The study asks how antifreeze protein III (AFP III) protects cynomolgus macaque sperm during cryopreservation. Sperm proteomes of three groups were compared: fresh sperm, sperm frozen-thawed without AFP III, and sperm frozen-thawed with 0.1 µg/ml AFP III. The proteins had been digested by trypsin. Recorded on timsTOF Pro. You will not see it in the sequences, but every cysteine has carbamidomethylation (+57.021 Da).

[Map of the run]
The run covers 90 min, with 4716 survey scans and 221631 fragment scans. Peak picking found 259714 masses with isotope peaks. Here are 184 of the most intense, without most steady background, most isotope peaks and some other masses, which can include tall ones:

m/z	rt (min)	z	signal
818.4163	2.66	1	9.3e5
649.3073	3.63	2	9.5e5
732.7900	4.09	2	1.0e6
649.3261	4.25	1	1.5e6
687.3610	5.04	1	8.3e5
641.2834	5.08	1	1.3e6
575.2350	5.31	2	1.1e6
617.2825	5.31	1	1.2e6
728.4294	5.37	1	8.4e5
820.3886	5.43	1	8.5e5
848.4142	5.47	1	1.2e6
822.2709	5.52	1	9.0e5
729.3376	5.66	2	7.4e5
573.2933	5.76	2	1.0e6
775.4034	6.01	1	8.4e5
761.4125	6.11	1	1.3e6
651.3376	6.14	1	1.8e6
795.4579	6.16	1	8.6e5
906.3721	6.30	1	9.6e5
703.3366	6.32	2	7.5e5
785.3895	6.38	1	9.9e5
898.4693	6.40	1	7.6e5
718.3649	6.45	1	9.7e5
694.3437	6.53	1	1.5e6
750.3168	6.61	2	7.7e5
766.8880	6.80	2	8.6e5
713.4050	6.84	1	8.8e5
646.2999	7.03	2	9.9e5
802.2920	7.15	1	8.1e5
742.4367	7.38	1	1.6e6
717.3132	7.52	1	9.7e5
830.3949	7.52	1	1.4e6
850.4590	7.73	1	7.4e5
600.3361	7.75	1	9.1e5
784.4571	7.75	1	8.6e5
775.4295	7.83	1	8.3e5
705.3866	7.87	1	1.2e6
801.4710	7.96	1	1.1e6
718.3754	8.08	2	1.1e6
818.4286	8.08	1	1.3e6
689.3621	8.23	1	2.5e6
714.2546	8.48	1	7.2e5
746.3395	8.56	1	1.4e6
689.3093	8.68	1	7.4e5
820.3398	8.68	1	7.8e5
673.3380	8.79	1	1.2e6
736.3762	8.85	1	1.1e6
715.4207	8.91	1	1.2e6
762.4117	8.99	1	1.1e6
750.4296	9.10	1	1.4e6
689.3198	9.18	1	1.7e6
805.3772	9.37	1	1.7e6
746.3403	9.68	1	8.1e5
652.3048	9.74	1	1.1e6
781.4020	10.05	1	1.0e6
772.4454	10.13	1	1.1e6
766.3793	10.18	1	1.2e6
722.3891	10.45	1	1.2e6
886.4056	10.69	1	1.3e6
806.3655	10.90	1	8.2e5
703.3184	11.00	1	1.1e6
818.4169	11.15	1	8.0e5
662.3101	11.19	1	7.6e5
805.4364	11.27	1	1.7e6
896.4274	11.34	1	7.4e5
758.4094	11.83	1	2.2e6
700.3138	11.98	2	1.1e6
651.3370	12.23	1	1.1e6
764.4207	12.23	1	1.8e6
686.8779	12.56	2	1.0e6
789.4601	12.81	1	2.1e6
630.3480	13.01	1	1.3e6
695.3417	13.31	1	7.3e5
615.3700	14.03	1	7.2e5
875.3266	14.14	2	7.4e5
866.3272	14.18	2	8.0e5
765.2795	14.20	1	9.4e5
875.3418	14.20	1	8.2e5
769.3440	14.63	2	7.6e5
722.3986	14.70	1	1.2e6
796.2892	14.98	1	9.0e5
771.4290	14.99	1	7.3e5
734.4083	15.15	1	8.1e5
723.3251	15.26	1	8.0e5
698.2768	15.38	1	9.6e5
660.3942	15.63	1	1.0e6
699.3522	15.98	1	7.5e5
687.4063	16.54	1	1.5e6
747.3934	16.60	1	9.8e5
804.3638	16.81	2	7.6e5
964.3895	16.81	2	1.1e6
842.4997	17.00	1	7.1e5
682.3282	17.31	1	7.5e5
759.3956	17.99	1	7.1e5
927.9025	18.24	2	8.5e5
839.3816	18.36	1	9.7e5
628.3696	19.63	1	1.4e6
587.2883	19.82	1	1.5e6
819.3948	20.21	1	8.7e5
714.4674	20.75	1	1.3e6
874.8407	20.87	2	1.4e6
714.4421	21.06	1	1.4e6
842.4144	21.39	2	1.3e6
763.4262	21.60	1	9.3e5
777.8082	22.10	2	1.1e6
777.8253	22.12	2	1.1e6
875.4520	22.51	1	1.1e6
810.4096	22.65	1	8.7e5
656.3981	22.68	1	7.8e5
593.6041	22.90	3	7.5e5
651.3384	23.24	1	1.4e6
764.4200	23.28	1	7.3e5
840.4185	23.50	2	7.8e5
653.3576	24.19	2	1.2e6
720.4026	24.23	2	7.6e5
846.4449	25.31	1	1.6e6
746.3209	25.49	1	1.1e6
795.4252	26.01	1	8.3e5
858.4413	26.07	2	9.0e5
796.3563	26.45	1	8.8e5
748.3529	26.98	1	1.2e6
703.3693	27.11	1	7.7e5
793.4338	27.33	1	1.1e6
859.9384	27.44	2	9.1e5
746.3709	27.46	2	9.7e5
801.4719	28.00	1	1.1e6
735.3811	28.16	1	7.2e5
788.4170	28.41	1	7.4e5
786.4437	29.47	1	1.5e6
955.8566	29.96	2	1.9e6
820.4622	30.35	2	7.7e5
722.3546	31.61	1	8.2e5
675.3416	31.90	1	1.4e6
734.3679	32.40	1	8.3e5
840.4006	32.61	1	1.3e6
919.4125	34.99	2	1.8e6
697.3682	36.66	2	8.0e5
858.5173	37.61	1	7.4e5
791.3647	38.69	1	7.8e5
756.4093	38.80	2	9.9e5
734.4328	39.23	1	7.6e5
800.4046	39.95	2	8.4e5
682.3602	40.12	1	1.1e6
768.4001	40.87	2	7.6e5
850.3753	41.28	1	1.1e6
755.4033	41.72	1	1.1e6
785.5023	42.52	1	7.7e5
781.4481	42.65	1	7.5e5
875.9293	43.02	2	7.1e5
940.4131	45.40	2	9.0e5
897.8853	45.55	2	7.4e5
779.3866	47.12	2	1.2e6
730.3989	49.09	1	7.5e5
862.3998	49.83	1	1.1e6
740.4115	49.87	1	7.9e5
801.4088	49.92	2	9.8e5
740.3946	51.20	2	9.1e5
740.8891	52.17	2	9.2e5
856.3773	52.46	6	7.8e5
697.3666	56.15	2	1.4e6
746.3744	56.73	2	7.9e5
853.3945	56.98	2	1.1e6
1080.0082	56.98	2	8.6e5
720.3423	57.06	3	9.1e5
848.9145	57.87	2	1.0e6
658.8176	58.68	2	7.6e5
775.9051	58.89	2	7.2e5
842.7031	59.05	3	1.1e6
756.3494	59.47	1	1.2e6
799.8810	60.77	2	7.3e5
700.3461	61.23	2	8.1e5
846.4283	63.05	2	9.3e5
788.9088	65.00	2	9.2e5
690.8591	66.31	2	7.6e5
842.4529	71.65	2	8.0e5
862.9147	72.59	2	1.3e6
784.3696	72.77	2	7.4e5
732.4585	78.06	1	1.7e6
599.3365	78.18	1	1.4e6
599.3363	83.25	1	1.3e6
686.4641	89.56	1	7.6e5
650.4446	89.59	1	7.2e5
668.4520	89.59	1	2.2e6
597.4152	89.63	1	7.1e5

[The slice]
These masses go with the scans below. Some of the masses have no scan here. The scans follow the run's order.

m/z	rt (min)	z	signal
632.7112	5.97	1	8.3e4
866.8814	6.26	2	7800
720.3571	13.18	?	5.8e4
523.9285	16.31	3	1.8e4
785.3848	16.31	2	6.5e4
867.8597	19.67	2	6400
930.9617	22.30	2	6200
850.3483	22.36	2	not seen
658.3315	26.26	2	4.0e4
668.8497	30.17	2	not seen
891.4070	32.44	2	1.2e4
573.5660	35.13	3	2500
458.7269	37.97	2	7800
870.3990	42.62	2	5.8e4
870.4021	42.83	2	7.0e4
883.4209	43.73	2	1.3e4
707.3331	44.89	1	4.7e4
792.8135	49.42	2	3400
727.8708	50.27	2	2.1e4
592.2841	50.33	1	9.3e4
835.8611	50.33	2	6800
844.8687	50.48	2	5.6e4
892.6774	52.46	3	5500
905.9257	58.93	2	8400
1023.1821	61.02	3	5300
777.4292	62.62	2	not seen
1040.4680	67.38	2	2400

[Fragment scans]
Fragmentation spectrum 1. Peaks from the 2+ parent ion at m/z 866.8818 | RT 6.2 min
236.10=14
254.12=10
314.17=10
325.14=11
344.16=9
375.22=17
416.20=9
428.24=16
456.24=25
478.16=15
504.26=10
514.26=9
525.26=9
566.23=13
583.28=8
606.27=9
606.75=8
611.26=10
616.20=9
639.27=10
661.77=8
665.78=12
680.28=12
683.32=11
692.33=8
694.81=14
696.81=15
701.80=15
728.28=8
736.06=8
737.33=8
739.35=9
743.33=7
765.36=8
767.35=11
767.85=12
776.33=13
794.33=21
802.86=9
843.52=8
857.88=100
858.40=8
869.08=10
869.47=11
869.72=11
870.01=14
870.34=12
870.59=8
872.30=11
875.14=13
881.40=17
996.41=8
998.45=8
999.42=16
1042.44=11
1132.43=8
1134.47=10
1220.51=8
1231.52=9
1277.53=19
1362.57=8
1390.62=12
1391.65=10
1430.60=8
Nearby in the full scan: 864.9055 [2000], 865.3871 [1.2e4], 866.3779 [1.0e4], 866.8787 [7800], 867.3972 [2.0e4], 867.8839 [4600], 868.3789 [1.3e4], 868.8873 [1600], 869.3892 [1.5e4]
Proposed sequence: EAAALGSHGSCSTEVEK 90%
Annotation: 325.14 [b4-H2O] | 375.22 [y3] | 456.24 [b5] | 504.26 [y4] | 606.27 [b13-H2O 2+] | 639.27 [y12 2+] | 692.33 [y6] | 857.88 [precursor-H2O 2+] | 881.40 [b10] | 996.41 [y9] | 1220.51 [y11] | 1277.53 [y12] | 1390.62 [y13]

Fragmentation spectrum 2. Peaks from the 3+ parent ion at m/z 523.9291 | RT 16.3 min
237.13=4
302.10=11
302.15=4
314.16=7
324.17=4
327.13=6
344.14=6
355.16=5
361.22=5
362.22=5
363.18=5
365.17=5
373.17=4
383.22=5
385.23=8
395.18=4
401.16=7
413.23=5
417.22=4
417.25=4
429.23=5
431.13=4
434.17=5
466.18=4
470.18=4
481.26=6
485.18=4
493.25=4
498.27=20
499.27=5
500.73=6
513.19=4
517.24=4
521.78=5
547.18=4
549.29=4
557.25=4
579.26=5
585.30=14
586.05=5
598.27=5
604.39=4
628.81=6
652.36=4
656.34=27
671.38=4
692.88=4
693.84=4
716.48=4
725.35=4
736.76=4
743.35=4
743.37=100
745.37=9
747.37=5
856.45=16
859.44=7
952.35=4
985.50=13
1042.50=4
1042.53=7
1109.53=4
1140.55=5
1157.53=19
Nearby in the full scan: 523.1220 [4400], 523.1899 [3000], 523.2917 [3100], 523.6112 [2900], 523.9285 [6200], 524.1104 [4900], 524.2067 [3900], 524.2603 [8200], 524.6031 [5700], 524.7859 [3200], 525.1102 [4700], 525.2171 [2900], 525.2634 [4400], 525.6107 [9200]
Proposed sequence: IAEVDGEISASHVSR 99%
Annotation: 237.13 [internal HV] | 302.10 [internal DGE] | 314.16 [b3] | 344.14 [internal EVD] | 361.22 [y3] | 363.18 [y7-H2O 2+] | 413.23 [b4] | 493.25 [y9 2+] | 498.27 [y4] | 585.30 [y5] | 628.81 [y12 2+] | 656.34 [y6] | 725.35 [y7-H2O] | 743.37 [y7] | 856.45 [y8] | 985.50 [y9] | 1042.53 [y10] | 1157.53 [y11]

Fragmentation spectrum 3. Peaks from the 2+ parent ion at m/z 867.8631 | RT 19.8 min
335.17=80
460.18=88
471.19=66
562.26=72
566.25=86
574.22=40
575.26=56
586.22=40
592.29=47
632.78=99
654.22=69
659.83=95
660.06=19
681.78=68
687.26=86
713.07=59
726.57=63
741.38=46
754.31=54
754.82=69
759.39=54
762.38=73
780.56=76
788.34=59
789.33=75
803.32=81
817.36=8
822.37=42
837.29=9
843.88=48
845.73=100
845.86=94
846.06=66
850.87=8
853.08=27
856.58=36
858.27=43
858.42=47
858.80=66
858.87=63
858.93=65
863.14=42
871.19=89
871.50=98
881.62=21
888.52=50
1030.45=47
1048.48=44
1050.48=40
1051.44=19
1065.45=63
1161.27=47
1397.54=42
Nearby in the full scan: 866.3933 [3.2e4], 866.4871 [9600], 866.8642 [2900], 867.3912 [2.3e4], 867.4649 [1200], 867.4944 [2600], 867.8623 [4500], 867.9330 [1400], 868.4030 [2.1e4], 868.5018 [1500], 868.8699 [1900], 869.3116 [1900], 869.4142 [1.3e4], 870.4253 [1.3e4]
Proposed sequence: (ac)-ANWGDTPETEECRK 90%
Annotation: 460.18 [internal WGDT] | 471.19 [b4] | 566.25 [y9-H2O 2+] | 575.26 [y9 2+] | 586.22 [b5] | 592.29 [y4] | 632.78 [y10 2+] | 687.26 [b6] | 754.31 [y12 2+] | 822.37 [y6] | 858.87 [precursor-H2O 2+] | 1030.45 [y8-H2O] | 1048.48 [y8]

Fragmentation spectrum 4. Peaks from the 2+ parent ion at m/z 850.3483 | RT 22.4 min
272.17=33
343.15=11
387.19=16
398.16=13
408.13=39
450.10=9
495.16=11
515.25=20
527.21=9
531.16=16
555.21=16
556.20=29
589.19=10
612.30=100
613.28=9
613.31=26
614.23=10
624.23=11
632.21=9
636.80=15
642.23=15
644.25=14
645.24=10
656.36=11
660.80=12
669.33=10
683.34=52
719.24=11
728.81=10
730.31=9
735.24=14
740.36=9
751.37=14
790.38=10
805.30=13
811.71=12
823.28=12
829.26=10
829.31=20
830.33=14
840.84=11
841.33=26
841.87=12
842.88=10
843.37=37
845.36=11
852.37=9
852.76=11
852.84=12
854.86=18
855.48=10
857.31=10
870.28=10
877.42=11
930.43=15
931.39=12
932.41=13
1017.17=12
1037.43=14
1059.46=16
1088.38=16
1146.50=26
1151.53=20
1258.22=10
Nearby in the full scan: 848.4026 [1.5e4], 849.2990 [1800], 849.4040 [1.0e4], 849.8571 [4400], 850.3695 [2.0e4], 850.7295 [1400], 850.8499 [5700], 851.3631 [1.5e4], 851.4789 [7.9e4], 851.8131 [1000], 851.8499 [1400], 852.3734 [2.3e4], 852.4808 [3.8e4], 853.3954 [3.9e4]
Proposed sequence: DEYFSQSCAPGADPR 99%
Annotation: 272.17 [y2] | 387.19 [y3] | 408.13 [b3] | 515.25 [y5] | 555.21 [b4] | 612.30 [y6] | 614.23 [a5] | 624.23 [b5-H2O] | 642.23 [b5] | 683.34 [y7] | 841.33 [precursor-H2O 2+] | 843.37 [y8] | 857.31 [b7] | 1088.38 [b9]

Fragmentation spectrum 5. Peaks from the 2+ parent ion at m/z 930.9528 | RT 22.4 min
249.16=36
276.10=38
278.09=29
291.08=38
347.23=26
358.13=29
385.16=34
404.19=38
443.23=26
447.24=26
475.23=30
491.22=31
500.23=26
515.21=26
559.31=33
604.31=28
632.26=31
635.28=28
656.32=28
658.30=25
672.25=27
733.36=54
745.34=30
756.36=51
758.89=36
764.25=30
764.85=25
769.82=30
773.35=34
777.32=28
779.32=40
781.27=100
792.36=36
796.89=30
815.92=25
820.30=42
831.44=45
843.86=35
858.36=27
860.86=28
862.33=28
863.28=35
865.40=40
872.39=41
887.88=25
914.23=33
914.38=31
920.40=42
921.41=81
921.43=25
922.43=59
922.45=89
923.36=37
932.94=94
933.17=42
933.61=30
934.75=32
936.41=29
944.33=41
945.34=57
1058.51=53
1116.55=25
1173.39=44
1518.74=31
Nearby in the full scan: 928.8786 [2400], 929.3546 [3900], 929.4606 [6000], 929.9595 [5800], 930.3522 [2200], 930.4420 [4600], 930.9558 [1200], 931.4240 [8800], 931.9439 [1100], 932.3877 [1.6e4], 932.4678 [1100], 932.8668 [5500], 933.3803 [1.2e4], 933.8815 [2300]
Proposed sequence: KGGEMEILNNTDNQGIK 60%
Annotation: 559.31 [y5] | 632.26 [b6] | 656.32 [y6-H2O] | 745.34 [b7] | 792.36 [b15-H2O 2+] | 922.45 [precursor-NH3 2+] | 1116.55 [y10]

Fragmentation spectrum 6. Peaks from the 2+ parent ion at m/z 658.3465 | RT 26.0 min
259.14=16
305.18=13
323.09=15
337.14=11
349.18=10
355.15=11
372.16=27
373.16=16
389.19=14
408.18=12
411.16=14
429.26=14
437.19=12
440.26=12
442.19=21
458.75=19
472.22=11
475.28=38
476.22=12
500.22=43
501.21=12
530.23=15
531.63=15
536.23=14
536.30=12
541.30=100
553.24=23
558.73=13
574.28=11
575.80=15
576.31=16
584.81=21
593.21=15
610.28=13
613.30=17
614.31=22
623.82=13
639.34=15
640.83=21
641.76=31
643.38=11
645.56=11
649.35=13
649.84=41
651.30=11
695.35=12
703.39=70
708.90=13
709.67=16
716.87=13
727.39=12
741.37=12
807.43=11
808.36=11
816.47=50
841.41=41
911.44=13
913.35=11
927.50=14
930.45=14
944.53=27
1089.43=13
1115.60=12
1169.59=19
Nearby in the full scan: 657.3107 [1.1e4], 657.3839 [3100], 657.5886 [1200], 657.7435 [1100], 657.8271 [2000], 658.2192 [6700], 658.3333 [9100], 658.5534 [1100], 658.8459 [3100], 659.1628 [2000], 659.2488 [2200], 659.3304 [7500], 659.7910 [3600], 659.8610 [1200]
Proposed sequence: FSHQLLDSLQK 99%
Annotation: 372.16 [b3] | 475.28 [y4] | 500.22 [b4] | 541.30 [y9 2+] | 575.80 [y10-H2O 2+] | 576.31 [y10-NH3 2+] | 584.81 [y10 2+] | 613.30 [b5] | 649.35 [precursor-H2O 2+] | 649.84 [precursor-NH3 2+] | 703.39 [y6] | 816.47 [y7] | 841.41 [b7] | 927.50 [y8-NH3] | 944.53 [y8] | 1169.59 [b10]

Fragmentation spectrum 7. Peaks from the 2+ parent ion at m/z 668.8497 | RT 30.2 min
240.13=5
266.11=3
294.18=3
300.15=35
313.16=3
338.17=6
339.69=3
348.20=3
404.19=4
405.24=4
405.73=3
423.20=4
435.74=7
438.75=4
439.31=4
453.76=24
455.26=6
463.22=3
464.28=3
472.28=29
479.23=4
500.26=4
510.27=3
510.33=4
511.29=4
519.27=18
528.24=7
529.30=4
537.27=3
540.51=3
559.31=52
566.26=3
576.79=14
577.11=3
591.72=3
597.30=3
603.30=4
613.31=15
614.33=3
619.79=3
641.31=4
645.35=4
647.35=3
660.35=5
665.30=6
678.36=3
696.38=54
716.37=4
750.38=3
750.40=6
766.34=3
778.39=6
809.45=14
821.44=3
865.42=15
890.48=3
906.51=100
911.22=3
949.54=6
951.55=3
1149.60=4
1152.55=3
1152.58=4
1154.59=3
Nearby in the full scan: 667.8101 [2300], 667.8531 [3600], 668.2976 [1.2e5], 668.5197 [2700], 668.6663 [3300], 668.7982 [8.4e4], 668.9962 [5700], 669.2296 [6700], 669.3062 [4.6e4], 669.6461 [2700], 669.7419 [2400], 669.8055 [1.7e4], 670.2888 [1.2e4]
Proposed sequence: IADMPLHSPLSR 99%
Annotation: 300.15 [b3] | 339.69 [y6-H2O 2+] | 348.20 [internal PLH] | 405.24 [y7 2+] | 453.76 [y8 2+] | 455.26 [y4-NH3] | 472.28 [y4] | 510.27 [y9-H2O 2+] | 519.27 [y9 2+] | 528.24 [b5] | 559.31 [y5] | 576.79 [y10 2+] | 603.30 [y11-H2O 2+] | 660.35 [precursor-NH3 2+] | 678.36 [y6-H2O] | 696.38 [y6] | 778.39 [b7] | 809.45 [y7] | 865.42 [b8] | 906.51 [y8] | 1152.58 [y10]

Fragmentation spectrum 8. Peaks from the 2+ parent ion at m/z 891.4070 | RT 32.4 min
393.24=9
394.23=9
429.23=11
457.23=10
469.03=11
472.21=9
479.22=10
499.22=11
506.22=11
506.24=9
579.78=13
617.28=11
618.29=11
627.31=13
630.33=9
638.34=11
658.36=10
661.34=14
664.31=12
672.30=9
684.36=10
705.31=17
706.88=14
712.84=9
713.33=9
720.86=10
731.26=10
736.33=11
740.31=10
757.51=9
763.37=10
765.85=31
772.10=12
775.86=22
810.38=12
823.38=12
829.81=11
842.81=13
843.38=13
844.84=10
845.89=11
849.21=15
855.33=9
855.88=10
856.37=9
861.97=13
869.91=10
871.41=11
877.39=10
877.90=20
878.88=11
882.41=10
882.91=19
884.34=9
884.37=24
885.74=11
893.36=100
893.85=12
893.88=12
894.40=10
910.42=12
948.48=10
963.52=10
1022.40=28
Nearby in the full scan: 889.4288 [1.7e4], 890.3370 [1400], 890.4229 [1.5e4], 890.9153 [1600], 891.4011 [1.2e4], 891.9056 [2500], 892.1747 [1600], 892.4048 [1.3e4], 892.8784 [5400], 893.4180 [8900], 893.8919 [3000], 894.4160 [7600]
Proposed sequence: EEVVTM(ox)ETWQEGSLK 90%
Annotation: 457.23 [b4] | 661.34 [y6] | 705.31 [b6] | 712.84 [y12 2+] | 882.41 [precursor-H2O 2+] | 882.91 [precursor-NH3 2+] | 948.48 [y8]

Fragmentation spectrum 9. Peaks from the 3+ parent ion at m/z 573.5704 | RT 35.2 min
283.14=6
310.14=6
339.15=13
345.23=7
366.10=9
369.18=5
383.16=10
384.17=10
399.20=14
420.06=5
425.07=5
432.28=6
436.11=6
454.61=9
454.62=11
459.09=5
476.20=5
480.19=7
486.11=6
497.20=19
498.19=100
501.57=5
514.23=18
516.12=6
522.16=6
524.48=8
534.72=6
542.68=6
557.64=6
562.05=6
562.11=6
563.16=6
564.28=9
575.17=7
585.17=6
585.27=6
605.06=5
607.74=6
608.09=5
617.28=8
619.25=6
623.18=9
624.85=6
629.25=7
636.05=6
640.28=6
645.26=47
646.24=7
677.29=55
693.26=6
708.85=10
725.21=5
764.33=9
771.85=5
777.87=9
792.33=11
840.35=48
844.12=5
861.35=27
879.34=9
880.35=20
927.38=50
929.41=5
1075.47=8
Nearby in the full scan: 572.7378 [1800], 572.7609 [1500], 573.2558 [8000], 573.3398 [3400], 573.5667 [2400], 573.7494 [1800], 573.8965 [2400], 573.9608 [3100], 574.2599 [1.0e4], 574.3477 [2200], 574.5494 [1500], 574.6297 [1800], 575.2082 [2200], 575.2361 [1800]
Proposed sequence: QSAND(-h2o)FFSYYDSHR 35%; or QS(-h2o)ANDFFSYYDSHR 35%
Annotation for the first candidate: 339.15 [y5 2+] | 383.16 [b4-H2O] | 399.20 [y3] | 480.19 [b5-H2O] | 497.20 [y4-NH3] | 498.19 [b5] | 514.23 [y4] | 645.26 [b6] | 677.29 [y5] | 764.33 [a7] | 792.33 [b7] | 840.35 [y6] | 861.35 [b8-H2O] | 927.38 [y7]

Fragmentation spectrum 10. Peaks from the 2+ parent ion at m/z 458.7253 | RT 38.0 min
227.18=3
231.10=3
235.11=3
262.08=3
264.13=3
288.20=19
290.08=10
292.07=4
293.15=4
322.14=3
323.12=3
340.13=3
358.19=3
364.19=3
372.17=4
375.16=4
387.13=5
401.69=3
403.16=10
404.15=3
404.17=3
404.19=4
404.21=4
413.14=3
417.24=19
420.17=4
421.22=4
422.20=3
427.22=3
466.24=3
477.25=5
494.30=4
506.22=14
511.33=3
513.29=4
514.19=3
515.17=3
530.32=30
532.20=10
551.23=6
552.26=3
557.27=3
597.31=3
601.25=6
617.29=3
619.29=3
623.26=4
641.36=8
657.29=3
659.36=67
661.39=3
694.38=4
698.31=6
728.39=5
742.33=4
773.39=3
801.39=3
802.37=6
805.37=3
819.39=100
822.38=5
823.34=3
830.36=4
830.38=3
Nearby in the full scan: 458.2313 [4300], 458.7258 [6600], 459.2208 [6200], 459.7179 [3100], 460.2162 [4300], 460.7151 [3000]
Proposed sequence: PCEIELR 99%
Annotation: 262.08 [internal CE-CO] | 288.20 [y2] | 290.08 [internal CE] | 387.13 [b3] | 401.69 [y6-NH3 2+] | 417.24 [y3] | 513.29 [y4-NH3] | 530.32 [y4] | 532.20 [internal CEIE] | 641.36 [y5-H2O] | 659.36 [y5] | 742.33 [b6] | 801.39 [y6-H2O] | 802.37 [y6-NH3] | 819.39 [y6]

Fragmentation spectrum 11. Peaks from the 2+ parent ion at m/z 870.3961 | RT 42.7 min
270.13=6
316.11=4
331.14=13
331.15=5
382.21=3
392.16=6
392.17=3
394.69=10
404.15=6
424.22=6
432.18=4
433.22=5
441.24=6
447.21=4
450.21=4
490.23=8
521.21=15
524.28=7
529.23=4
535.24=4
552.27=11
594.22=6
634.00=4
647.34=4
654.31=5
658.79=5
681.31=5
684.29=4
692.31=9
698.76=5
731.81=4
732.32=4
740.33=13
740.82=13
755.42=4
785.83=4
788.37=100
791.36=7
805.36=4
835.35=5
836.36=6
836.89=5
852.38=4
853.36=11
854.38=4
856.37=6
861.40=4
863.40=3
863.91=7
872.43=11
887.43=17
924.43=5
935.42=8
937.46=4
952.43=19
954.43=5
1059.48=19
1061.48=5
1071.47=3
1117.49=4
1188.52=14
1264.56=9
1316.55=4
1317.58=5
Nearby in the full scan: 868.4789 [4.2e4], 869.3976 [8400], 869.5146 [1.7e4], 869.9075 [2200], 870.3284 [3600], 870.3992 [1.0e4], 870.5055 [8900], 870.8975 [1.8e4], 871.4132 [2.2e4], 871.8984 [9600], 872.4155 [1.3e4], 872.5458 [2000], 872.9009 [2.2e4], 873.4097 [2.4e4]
Proposed sequence: FLYQEGDVPGIECGR 99%
Annotation: 392.17 [y3] | 394.69 [y7 2+] | 424.22 [b3] | 521.21 [y4] | 524.28 [a4] | 552.27 [b4] | 658.79 [y12 2+] | 681.31 [b5] | 731.81 [y13-NH3 2+] | 740.33 [y13 2+] | 740.82 [y13 2+ 13C] | 788.37 [y7] | 835.35 [b7-H2O] | 853.36 [b7] | 861.40 [precursor-H2O 2+] | 887.43 [y8] | 924.43 [a8] | 935.42 [b8-NH3] | 952.43 [b8] | 1059.48 [y10] | 1188.52 [y11]

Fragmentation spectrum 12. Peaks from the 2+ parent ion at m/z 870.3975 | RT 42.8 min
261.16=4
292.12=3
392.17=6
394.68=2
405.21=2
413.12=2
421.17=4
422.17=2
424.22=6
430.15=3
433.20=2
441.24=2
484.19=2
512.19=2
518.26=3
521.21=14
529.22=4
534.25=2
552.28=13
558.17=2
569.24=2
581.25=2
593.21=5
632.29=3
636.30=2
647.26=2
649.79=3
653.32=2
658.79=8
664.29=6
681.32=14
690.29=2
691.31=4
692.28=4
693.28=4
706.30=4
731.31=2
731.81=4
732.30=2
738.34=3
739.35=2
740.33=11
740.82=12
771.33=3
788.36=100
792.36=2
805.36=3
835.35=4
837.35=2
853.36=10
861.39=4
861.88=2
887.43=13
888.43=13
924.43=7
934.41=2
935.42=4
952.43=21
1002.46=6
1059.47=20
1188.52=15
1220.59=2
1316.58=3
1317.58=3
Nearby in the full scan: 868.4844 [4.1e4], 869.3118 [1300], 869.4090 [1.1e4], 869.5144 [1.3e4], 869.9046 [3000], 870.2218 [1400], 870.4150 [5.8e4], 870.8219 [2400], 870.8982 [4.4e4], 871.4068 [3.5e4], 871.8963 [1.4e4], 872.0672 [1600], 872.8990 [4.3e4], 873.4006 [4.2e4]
The same precursor as scan 11 and at about the same time. Recurring here: scan 11's y4, y7, y7 2+, y8, y10, y11, y12 2+ and y13 2+.
Proposed sequence: FLYQEGDVPGIECGR 99%
Annotation: 261.16 [b2] | 292.12 [internal YQ] | 392.17 [y3] | 394.68 [y7 2+] | 405.21 [internal LYQ] | 421.17 [internal YQE] | 424.22 [b3] | 430.15 [internal QEGD] | 521.21 [y4] | 534.25 [internal LYQE] | 552.28 [b4] | 649.79 [y12-H2O 2+] | 653.32 [a5] | 658.79 [y12 2+] | 664.29 [b5-NH3] | 681.32 [b5] | 691.31 [y6] | 731.31 [y13-H2O 2+] | 731.81 [y13-NH3 2+] | 738.34 [b6] | 740.33 [y13 2+] | 740.82 [y13 2+ 13C] | 771.33 [y7-NH3] | 788.36 [y7] | 835.35 [b7-H2O] | 853.36 [b7] | 861.39 [precursor-H2O 2+] | 861.88 [precursor-NH3 2+] | 887.43 [y8] | 888.43 [y8 13C] | 924.43 [a8] | 934.41 [b8-H2O] | 952.43 [b8] | 1002.46 [y9] | 1059.47 [y10] | 1188.52 [y11] | 1316.58 [y12] | 1317.58 [y12 13C]

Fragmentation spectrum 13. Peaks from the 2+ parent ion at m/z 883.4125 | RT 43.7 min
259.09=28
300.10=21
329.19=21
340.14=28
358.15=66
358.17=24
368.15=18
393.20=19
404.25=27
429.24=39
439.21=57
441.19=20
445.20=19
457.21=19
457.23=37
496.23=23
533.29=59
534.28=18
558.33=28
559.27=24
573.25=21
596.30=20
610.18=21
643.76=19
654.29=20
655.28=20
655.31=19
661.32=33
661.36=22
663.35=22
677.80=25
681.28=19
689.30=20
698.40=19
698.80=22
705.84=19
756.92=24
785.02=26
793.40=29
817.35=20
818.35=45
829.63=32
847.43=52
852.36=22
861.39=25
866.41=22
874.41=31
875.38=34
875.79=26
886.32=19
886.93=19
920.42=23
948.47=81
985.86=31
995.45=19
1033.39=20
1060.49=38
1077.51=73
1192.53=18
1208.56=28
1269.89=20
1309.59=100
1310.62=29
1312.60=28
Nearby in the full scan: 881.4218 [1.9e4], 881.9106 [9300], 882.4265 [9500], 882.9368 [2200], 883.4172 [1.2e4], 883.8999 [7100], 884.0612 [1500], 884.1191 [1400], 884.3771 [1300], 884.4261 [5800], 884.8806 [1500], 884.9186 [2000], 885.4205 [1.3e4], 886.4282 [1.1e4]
Proposed sequence: EEVVTMETWQEGSLK 99%
Annotation: 259.09 [b2] | 340.14 [b3-H2O] | 358.15 [b3] | 404.25 [y4] | 439.21 [b4-H2O] | 457.23 [b4] | 533.29 [y5] | 655.31 [y11 2+] | 661.32 [a6] | 661.36 [y6] | 689.30 [b6] | 818.35 [b7] | 847.43 [y7] | 874.41 [precursor-H2O 2+] | 948.47 [y8] | 1060.49 [y9-NH3] | 1077.51 [y9] | 1208.56 [y10] | 1309.59 [y11]

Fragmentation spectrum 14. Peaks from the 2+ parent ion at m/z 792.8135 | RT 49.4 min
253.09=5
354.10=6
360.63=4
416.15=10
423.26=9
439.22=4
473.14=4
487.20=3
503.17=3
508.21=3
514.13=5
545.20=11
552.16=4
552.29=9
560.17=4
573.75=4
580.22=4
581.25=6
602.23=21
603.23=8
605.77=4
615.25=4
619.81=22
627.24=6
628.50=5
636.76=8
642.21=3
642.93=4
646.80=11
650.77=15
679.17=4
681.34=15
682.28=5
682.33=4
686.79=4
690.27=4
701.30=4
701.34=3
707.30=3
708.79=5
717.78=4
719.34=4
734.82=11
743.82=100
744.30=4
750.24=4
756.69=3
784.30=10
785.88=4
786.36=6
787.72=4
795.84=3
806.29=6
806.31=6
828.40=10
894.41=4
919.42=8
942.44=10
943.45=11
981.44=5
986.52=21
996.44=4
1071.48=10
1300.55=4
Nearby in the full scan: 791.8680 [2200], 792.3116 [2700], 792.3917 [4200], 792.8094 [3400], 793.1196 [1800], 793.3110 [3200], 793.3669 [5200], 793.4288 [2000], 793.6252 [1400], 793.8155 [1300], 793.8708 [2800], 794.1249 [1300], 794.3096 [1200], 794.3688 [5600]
Proposed sequence: SVS(ph)CENFEEYLK 90%; or S(ph)VSCENFEEYLK 5%
Annotation for the first candidate: 354.10 [b3] | 416.15 [b4-H3PO4] | 423.26 [y3] | 514.13 [b4] | 545.20 [b5-H3PO4] | 552.29 [y4] | 650.77 [y10-H3PO4 2+] | 681.34 [y5] | 743.82 [precursor-H3PO4 2+] | 784.30 [precursor-NH3 2+] | 806.31 [b7-H3PO4] | 828.40 [y6] | 942.44 [y7] | 943.45 [y7 13C] | 1071.48 [y8] | 1300.55 [y10-H3PO4]

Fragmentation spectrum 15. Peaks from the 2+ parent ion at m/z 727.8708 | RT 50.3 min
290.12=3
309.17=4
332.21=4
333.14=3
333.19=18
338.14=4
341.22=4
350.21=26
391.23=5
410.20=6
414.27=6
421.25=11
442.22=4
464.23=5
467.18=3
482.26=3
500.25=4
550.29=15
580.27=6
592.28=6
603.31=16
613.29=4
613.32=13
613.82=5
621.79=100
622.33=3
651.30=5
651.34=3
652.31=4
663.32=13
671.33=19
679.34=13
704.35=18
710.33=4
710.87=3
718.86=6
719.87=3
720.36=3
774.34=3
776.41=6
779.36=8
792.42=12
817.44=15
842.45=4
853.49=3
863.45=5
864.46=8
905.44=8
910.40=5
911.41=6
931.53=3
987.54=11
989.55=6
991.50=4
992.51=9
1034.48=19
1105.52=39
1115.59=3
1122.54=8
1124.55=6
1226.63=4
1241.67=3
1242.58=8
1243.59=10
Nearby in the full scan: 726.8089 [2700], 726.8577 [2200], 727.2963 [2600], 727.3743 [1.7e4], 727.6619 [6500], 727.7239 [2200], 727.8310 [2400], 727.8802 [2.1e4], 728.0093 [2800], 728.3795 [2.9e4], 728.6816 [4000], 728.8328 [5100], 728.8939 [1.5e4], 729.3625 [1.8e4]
Proposed sequence: IVHAEELAQMWK 99%
Annotation: 332.21 [b3-H2O] | 333.19 [y2] | 350.21 [b3] | 421.25 [b4] | 464.23 [y3] | 467.18 [internal HAEE] | 550.29 [b5] | 592.28 [y4] | 613.29 [y10-NH3 2+] | 621.79 [y10 2+] | 651.34 [a6] | 663.32 [y5] | 671.33 [y11 2+] | 679.34 [b6] | 718.86 [precursor-H2O 2+] | 776.41 [y6] | 792.42 [b7] | 863.45 [b8] | 905.44 [y7] | 991.50 [b9] | 1034.48 [y8] | 1105.52 [y9] | 1122.54 [b10] | 1242.58 [y10] | 1243.59 [y10 13C]

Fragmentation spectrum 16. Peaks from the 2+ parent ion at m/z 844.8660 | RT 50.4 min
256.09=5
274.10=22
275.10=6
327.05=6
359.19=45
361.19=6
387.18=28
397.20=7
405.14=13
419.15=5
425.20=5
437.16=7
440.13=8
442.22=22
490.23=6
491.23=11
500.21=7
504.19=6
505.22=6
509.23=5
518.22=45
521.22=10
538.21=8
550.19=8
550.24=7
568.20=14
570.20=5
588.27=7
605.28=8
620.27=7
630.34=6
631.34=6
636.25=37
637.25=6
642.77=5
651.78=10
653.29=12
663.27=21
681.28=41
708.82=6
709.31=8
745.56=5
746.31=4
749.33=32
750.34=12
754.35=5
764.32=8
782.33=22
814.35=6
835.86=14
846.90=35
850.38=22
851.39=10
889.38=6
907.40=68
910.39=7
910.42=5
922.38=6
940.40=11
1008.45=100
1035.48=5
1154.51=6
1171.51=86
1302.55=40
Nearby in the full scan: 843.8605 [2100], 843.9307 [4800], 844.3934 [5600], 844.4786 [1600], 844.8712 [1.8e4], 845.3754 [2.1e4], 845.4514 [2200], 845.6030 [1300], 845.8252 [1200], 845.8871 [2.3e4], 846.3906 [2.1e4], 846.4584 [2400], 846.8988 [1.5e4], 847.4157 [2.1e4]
Proposed sequence: GTDIMYTGTLDCWR 99%
Annotation: 256.09 [b3-H2O] | 274.10 [b3] | 359.19 [a4] | 361.19 [y2] | 387.18 [b4] | 500.21 [b5-H2O] | 504.19 [y3-NH3] | 518.22 [b5] | 521.22 [y3] | 636.25 [y4] | 642.77 [y10-H2O 2+] | 651.78 [y10 2+] | 653.29 [a6] | 663.27 [b6-H2O] | 681.28 [b6] | 749.33 [y5] | 764.32 [b7-H2O] | 782.33 [b7] | 835.86 [precursor-H2O 2+] | 850.38 [y6] | 889.38 [y7-H2O] | 907.40 [y7] | 922.38 [b9-H2O] | 940.40 [b9] | 1008.45 [y8] | 1035.48 [b10-H2O] | 1171.51 [y9] | 1302.55 [y10]

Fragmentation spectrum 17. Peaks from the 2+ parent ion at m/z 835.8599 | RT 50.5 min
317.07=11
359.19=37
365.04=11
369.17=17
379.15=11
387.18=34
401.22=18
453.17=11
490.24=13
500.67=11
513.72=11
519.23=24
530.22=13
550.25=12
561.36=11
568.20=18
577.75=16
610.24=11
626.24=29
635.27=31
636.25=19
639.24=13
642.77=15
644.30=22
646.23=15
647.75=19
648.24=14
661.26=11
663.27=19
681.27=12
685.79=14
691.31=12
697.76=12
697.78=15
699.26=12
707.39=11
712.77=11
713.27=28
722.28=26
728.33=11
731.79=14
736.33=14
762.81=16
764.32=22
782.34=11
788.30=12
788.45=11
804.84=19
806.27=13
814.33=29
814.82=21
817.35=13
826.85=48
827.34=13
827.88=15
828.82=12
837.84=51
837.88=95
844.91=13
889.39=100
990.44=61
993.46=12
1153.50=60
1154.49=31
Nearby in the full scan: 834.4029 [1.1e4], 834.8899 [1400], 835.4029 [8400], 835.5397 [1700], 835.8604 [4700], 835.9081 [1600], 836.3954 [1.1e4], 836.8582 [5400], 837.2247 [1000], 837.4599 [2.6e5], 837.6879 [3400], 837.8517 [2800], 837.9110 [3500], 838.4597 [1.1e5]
Proposed sequence: GTDIMYTGT(-h2o)LDCWR 35%
Annotation: 359.19 [a4] | 369.17 [b4-H2O] | 387.18 [b4] | 636.25 [y4] | 642.77 [y10 2+] | 663.27 [b6-H2O] | 764.32 [b7-H2O] | 782.34 [b7] | 826.85 [precursor-H2O 2+] | 889.39 [y7] | 990.44 [y8] | 1153.50 [y9]

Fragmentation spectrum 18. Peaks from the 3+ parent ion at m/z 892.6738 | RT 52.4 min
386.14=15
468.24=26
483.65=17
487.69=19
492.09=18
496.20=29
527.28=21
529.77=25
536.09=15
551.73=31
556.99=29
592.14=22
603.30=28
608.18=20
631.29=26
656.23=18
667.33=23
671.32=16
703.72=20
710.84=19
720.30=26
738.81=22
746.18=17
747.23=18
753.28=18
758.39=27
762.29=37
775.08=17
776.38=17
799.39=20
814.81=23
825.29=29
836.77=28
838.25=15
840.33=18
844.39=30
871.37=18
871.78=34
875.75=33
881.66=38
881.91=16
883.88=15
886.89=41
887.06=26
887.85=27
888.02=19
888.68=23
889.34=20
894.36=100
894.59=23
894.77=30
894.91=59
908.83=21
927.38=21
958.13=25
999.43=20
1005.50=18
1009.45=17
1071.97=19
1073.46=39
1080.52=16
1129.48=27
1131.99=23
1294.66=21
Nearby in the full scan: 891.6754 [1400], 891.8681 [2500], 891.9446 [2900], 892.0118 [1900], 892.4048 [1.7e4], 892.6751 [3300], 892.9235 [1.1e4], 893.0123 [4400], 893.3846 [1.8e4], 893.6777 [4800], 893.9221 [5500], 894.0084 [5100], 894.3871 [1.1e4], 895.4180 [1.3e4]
Proposed sequence: no reliable match

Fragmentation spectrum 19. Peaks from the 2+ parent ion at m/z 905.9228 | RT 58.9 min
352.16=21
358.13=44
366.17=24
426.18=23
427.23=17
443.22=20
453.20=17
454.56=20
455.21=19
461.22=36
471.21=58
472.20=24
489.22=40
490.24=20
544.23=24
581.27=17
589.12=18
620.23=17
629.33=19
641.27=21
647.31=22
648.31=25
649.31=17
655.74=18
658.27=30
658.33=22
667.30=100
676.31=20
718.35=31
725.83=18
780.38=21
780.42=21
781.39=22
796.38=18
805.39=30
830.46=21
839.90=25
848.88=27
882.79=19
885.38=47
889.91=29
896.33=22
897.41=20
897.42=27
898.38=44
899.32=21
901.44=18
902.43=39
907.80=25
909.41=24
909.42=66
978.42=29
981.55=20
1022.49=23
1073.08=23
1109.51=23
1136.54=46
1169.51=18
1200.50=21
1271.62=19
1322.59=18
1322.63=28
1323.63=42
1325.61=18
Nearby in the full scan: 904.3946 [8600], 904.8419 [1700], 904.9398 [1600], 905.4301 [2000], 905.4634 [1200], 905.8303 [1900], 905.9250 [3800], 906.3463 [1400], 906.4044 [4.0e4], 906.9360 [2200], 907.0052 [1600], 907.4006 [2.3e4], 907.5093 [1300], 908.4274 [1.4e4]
Proposed sequence: NSSSIWNLELSGNDFK 90%
Annotation: 358.13 [b4-H2O] | 455.21 [y8 2+] | 471.21 [b5-H2O] | 472.20 [b5-NH3] | 489.22 [b5] | 658.27 [b6-NH3] | 667.30 [y6] | 718.35 [y12 2+] | 780.38 [y7] | 796.38 [y14-H2O 2+] | 805.39 [y14 2+] | 839.90 [y15-H2O 2+] | 897.42 [precursor-NH3 2+] | 902.43 [b8] | 909.42 [y8] | 1136.54 [y10] | 1322.63 [y11] | 1323.63 [y11 13C]

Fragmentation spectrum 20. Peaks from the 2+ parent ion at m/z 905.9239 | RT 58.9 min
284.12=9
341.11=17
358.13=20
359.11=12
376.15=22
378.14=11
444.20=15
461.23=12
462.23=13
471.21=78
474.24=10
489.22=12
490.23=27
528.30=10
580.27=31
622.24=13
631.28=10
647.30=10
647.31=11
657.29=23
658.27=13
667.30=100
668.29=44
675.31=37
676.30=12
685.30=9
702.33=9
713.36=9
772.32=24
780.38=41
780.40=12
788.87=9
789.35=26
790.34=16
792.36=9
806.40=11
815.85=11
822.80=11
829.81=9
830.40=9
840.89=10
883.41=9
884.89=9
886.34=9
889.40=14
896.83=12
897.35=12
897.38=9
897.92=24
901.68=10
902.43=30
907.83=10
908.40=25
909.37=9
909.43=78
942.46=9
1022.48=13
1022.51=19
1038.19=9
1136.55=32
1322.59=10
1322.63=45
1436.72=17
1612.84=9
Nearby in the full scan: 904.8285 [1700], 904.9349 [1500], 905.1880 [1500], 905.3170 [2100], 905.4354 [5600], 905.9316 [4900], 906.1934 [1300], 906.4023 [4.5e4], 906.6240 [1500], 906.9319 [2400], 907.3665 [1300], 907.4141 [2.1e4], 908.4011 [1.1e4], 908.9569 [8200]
The same precursor as scan 19 and at about the same time. The peaks in common include that scan's b5, b8, y6, y7, y8, y10 and y11.
Proposed sequence: NSSSIWNLELSGNDFK 99%
Annotation: 358.13 [b4-H2O] | 376.15 [b4] | 461.23 [a5] | 471.21 [b5-H2O] | 489.22 [b5] | 580.27 [y5] | 647.31 [a6] | 657.29 [b6-H2O] | 658.27 [b6-NH3] | 667.30 [y6] | 675.31 [b6] | 772.32 [b7-NH3] | 780.38 [y7] | 789.35 [b7] | 902.43 [b8] | 909.43 [y8] | 1022.51 [y9] | 1136.55 [y10] | 1322.63 [y11]

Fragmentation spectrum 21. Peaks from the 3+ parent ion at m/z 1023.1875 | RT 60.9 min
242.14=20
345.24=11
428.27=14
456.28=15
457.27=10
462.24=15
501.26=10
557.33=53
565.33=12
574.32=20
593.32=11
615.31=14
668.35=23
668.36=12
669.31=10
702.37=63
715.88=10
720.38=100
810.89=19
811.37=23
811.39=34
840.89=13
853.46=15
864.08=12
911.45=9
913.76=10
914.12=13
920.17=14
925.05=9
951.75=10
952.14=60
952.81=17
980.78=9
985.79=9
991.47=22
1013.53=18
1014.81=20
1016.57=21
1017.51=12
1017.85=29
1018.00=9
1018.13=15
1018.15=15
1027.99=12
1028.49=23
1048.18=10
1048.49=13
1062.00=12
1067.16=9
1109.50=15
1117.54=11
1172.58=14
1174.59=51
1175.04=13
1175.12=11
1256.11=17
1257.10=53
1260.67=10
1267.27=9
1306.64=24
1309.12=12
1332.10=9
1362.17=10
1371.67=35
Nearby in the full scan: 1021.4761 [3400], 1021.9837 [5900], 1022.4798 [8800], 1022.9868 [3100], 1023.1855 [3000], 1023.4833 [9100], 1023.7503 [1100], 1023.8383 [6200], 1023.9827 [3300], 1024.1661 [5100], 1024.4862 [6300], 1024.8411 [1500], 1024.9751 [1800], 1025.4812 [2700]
Proposed sequence: TLLQTYPVVSMTLPQTYSASTTTTTPHK 60%
Annotation: 456.28 [b4] | 557.33 [b5] | 702.37 [b6-H2O] | 720.38 [b6] | 810.89 [y15 2+] | 811.39 [y15 2+ 13C] | 914.12 [y25 3+] | 1017.51 [precursor-NH3 3+] | 1017.85 [precursor-NH3 3+ 13C] | 1117.54 [y21-NH3 2+] | 1174.59 [y22 2+] | 1256.11 [y23 2+] | 1306.64 [y24 2+] | 1362.17 [y25-NH3 2+]

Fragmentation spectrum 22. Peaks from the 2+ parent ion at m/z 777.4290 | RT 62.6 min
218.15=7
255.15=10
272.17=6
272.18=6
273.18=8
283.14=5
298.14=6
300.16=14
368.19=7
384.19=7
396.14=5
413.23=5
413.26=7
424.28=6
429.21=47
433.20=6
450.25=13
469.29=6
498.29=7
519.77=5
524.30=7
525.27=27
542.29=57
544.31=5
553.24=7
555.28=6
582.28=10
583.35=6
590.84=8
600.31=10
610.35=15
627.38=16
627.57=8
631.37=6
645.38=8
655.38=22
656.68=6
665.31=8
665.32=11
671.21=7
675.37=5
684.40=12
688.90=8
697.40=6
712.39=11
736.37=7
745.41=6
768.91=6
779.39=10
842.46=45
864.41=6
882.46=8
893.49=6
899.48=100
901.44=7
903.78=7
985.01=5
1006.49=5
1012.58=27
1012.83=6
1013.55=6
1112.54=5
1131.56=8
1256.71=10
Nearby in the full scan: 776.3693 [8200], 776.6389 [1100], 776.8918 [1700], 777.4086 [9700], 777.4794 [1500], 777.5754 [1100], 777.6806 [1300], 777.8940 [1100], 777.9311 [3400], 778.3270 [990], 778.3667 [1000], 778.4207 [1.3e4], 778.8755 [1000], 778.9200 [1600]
Proposed sequence: WLELLGPNNSLVAK 99%
Annotation: 218.15 [y2] | 272.18 [a2] | 300.16 [b2] | 413.23 [internal ELLG] | 429.21 [b3] | 450.25 [y9 2+] | 469.29 [internal LELL] | 542.29 [b4] | 627.38 [a5] | 631.37 [y6] | 655.38 [b5] | 684.40 [y13 2+] | 712.39 [b6] | 745.41 [y7] | 768.91 [precursor-NH3 2+] | 842.46 [y8] | 882.46 [y9-NH3] | 899.48 [y9] | 1012.58 [y10]

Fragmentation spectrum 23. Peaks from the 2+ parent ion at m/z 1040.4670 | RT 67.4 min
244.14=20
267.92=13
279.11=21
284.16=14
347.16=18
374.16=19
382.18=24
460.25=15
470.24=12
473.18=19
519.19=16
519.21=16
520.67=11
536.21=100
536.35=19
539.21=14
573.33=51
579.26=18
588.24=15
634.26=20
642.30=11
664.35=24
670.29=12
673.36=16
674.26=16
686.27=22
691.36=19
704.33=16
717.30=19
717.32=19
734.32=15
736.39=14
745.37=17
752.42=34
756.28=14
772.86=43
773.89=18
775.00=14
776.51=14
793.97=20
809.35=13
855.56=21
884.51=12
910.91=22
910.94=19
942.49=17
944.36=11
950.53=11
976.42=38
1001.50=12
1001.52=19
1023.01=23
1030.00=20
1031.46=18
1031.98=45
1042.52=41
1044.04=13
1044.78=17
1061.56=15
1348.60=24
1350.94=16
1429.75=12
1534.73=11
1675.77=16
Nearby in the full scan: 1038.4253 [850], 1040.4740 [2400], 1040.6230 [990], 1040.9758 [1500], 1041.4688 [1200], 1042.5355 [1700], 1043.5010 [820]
Proposed sequence: QMFEPVSCTYTYLLGDR 90%
Annotation: 284.16 [internal PVS] | 347.16 [y3] | 374.16 [internal FEP] | 460.25 [y4] | 519.19 [b4-NH3] | 536.21 [b4] | 573.33 [y5] | 736.39 [y6] | 772.86 [y13 2+] | 910.91 [y15 2+] | 1031.46 [precursor-H2O 2+] | 1348.60 [y11]

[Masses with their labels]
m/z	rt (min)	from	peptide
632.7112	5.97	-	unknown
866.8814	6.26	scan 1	EAAALGSHGSCSTEVEK
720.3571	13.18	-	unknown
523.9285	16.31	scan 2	IAEVDGEISASHVSR
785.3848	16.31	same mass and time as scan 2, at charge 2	IAEVDGEISASHVSR
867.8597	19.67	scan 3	(ac)-ANWGDTPETEECRK
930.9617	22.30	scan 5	KGGEMEILNNTDNQGIK (uncertain)
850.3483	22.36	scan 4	DEYFSQSCAPGADPR
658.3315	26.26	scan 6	FSHQLLDSLQK
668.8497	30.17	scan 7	IADMPLHSPLSR
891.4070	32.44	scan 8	EEVVTM(ox)ETWQEGSLK
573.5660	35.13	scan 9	QSAND(-h2o)FFSYYDSHR (only a guess)
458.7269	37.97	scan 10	PCEIELR
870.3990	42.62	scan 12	FLYQEGDVPGIECGR
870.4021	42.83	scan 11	FLYQEGDVPGIECGR
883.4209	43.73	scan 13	EEVVTMETWQEGSLK
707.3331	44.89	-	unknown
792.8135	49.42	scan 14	SVS(ph)CENFEEYLK (site uncertain)
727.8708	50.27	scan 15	IVHAEELAQMWK
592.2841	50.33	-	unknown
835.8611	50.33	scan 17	GTDIMYTGT(-h2o)LDCWR (only a guess)
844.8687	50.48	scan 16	GTDIMYTGTLDCWR
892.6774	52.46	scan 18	unknown
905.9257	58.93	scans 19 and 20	NSSSIWNLELSGNDFK
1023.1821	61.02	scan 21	TLLQTYPVVSMTLPQTYSASTTTTTPHK (uncertain)
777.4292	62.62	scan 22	WLELLGPNNSLVAK
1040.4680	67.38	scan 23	QMFEPVSCTYTYLLGDR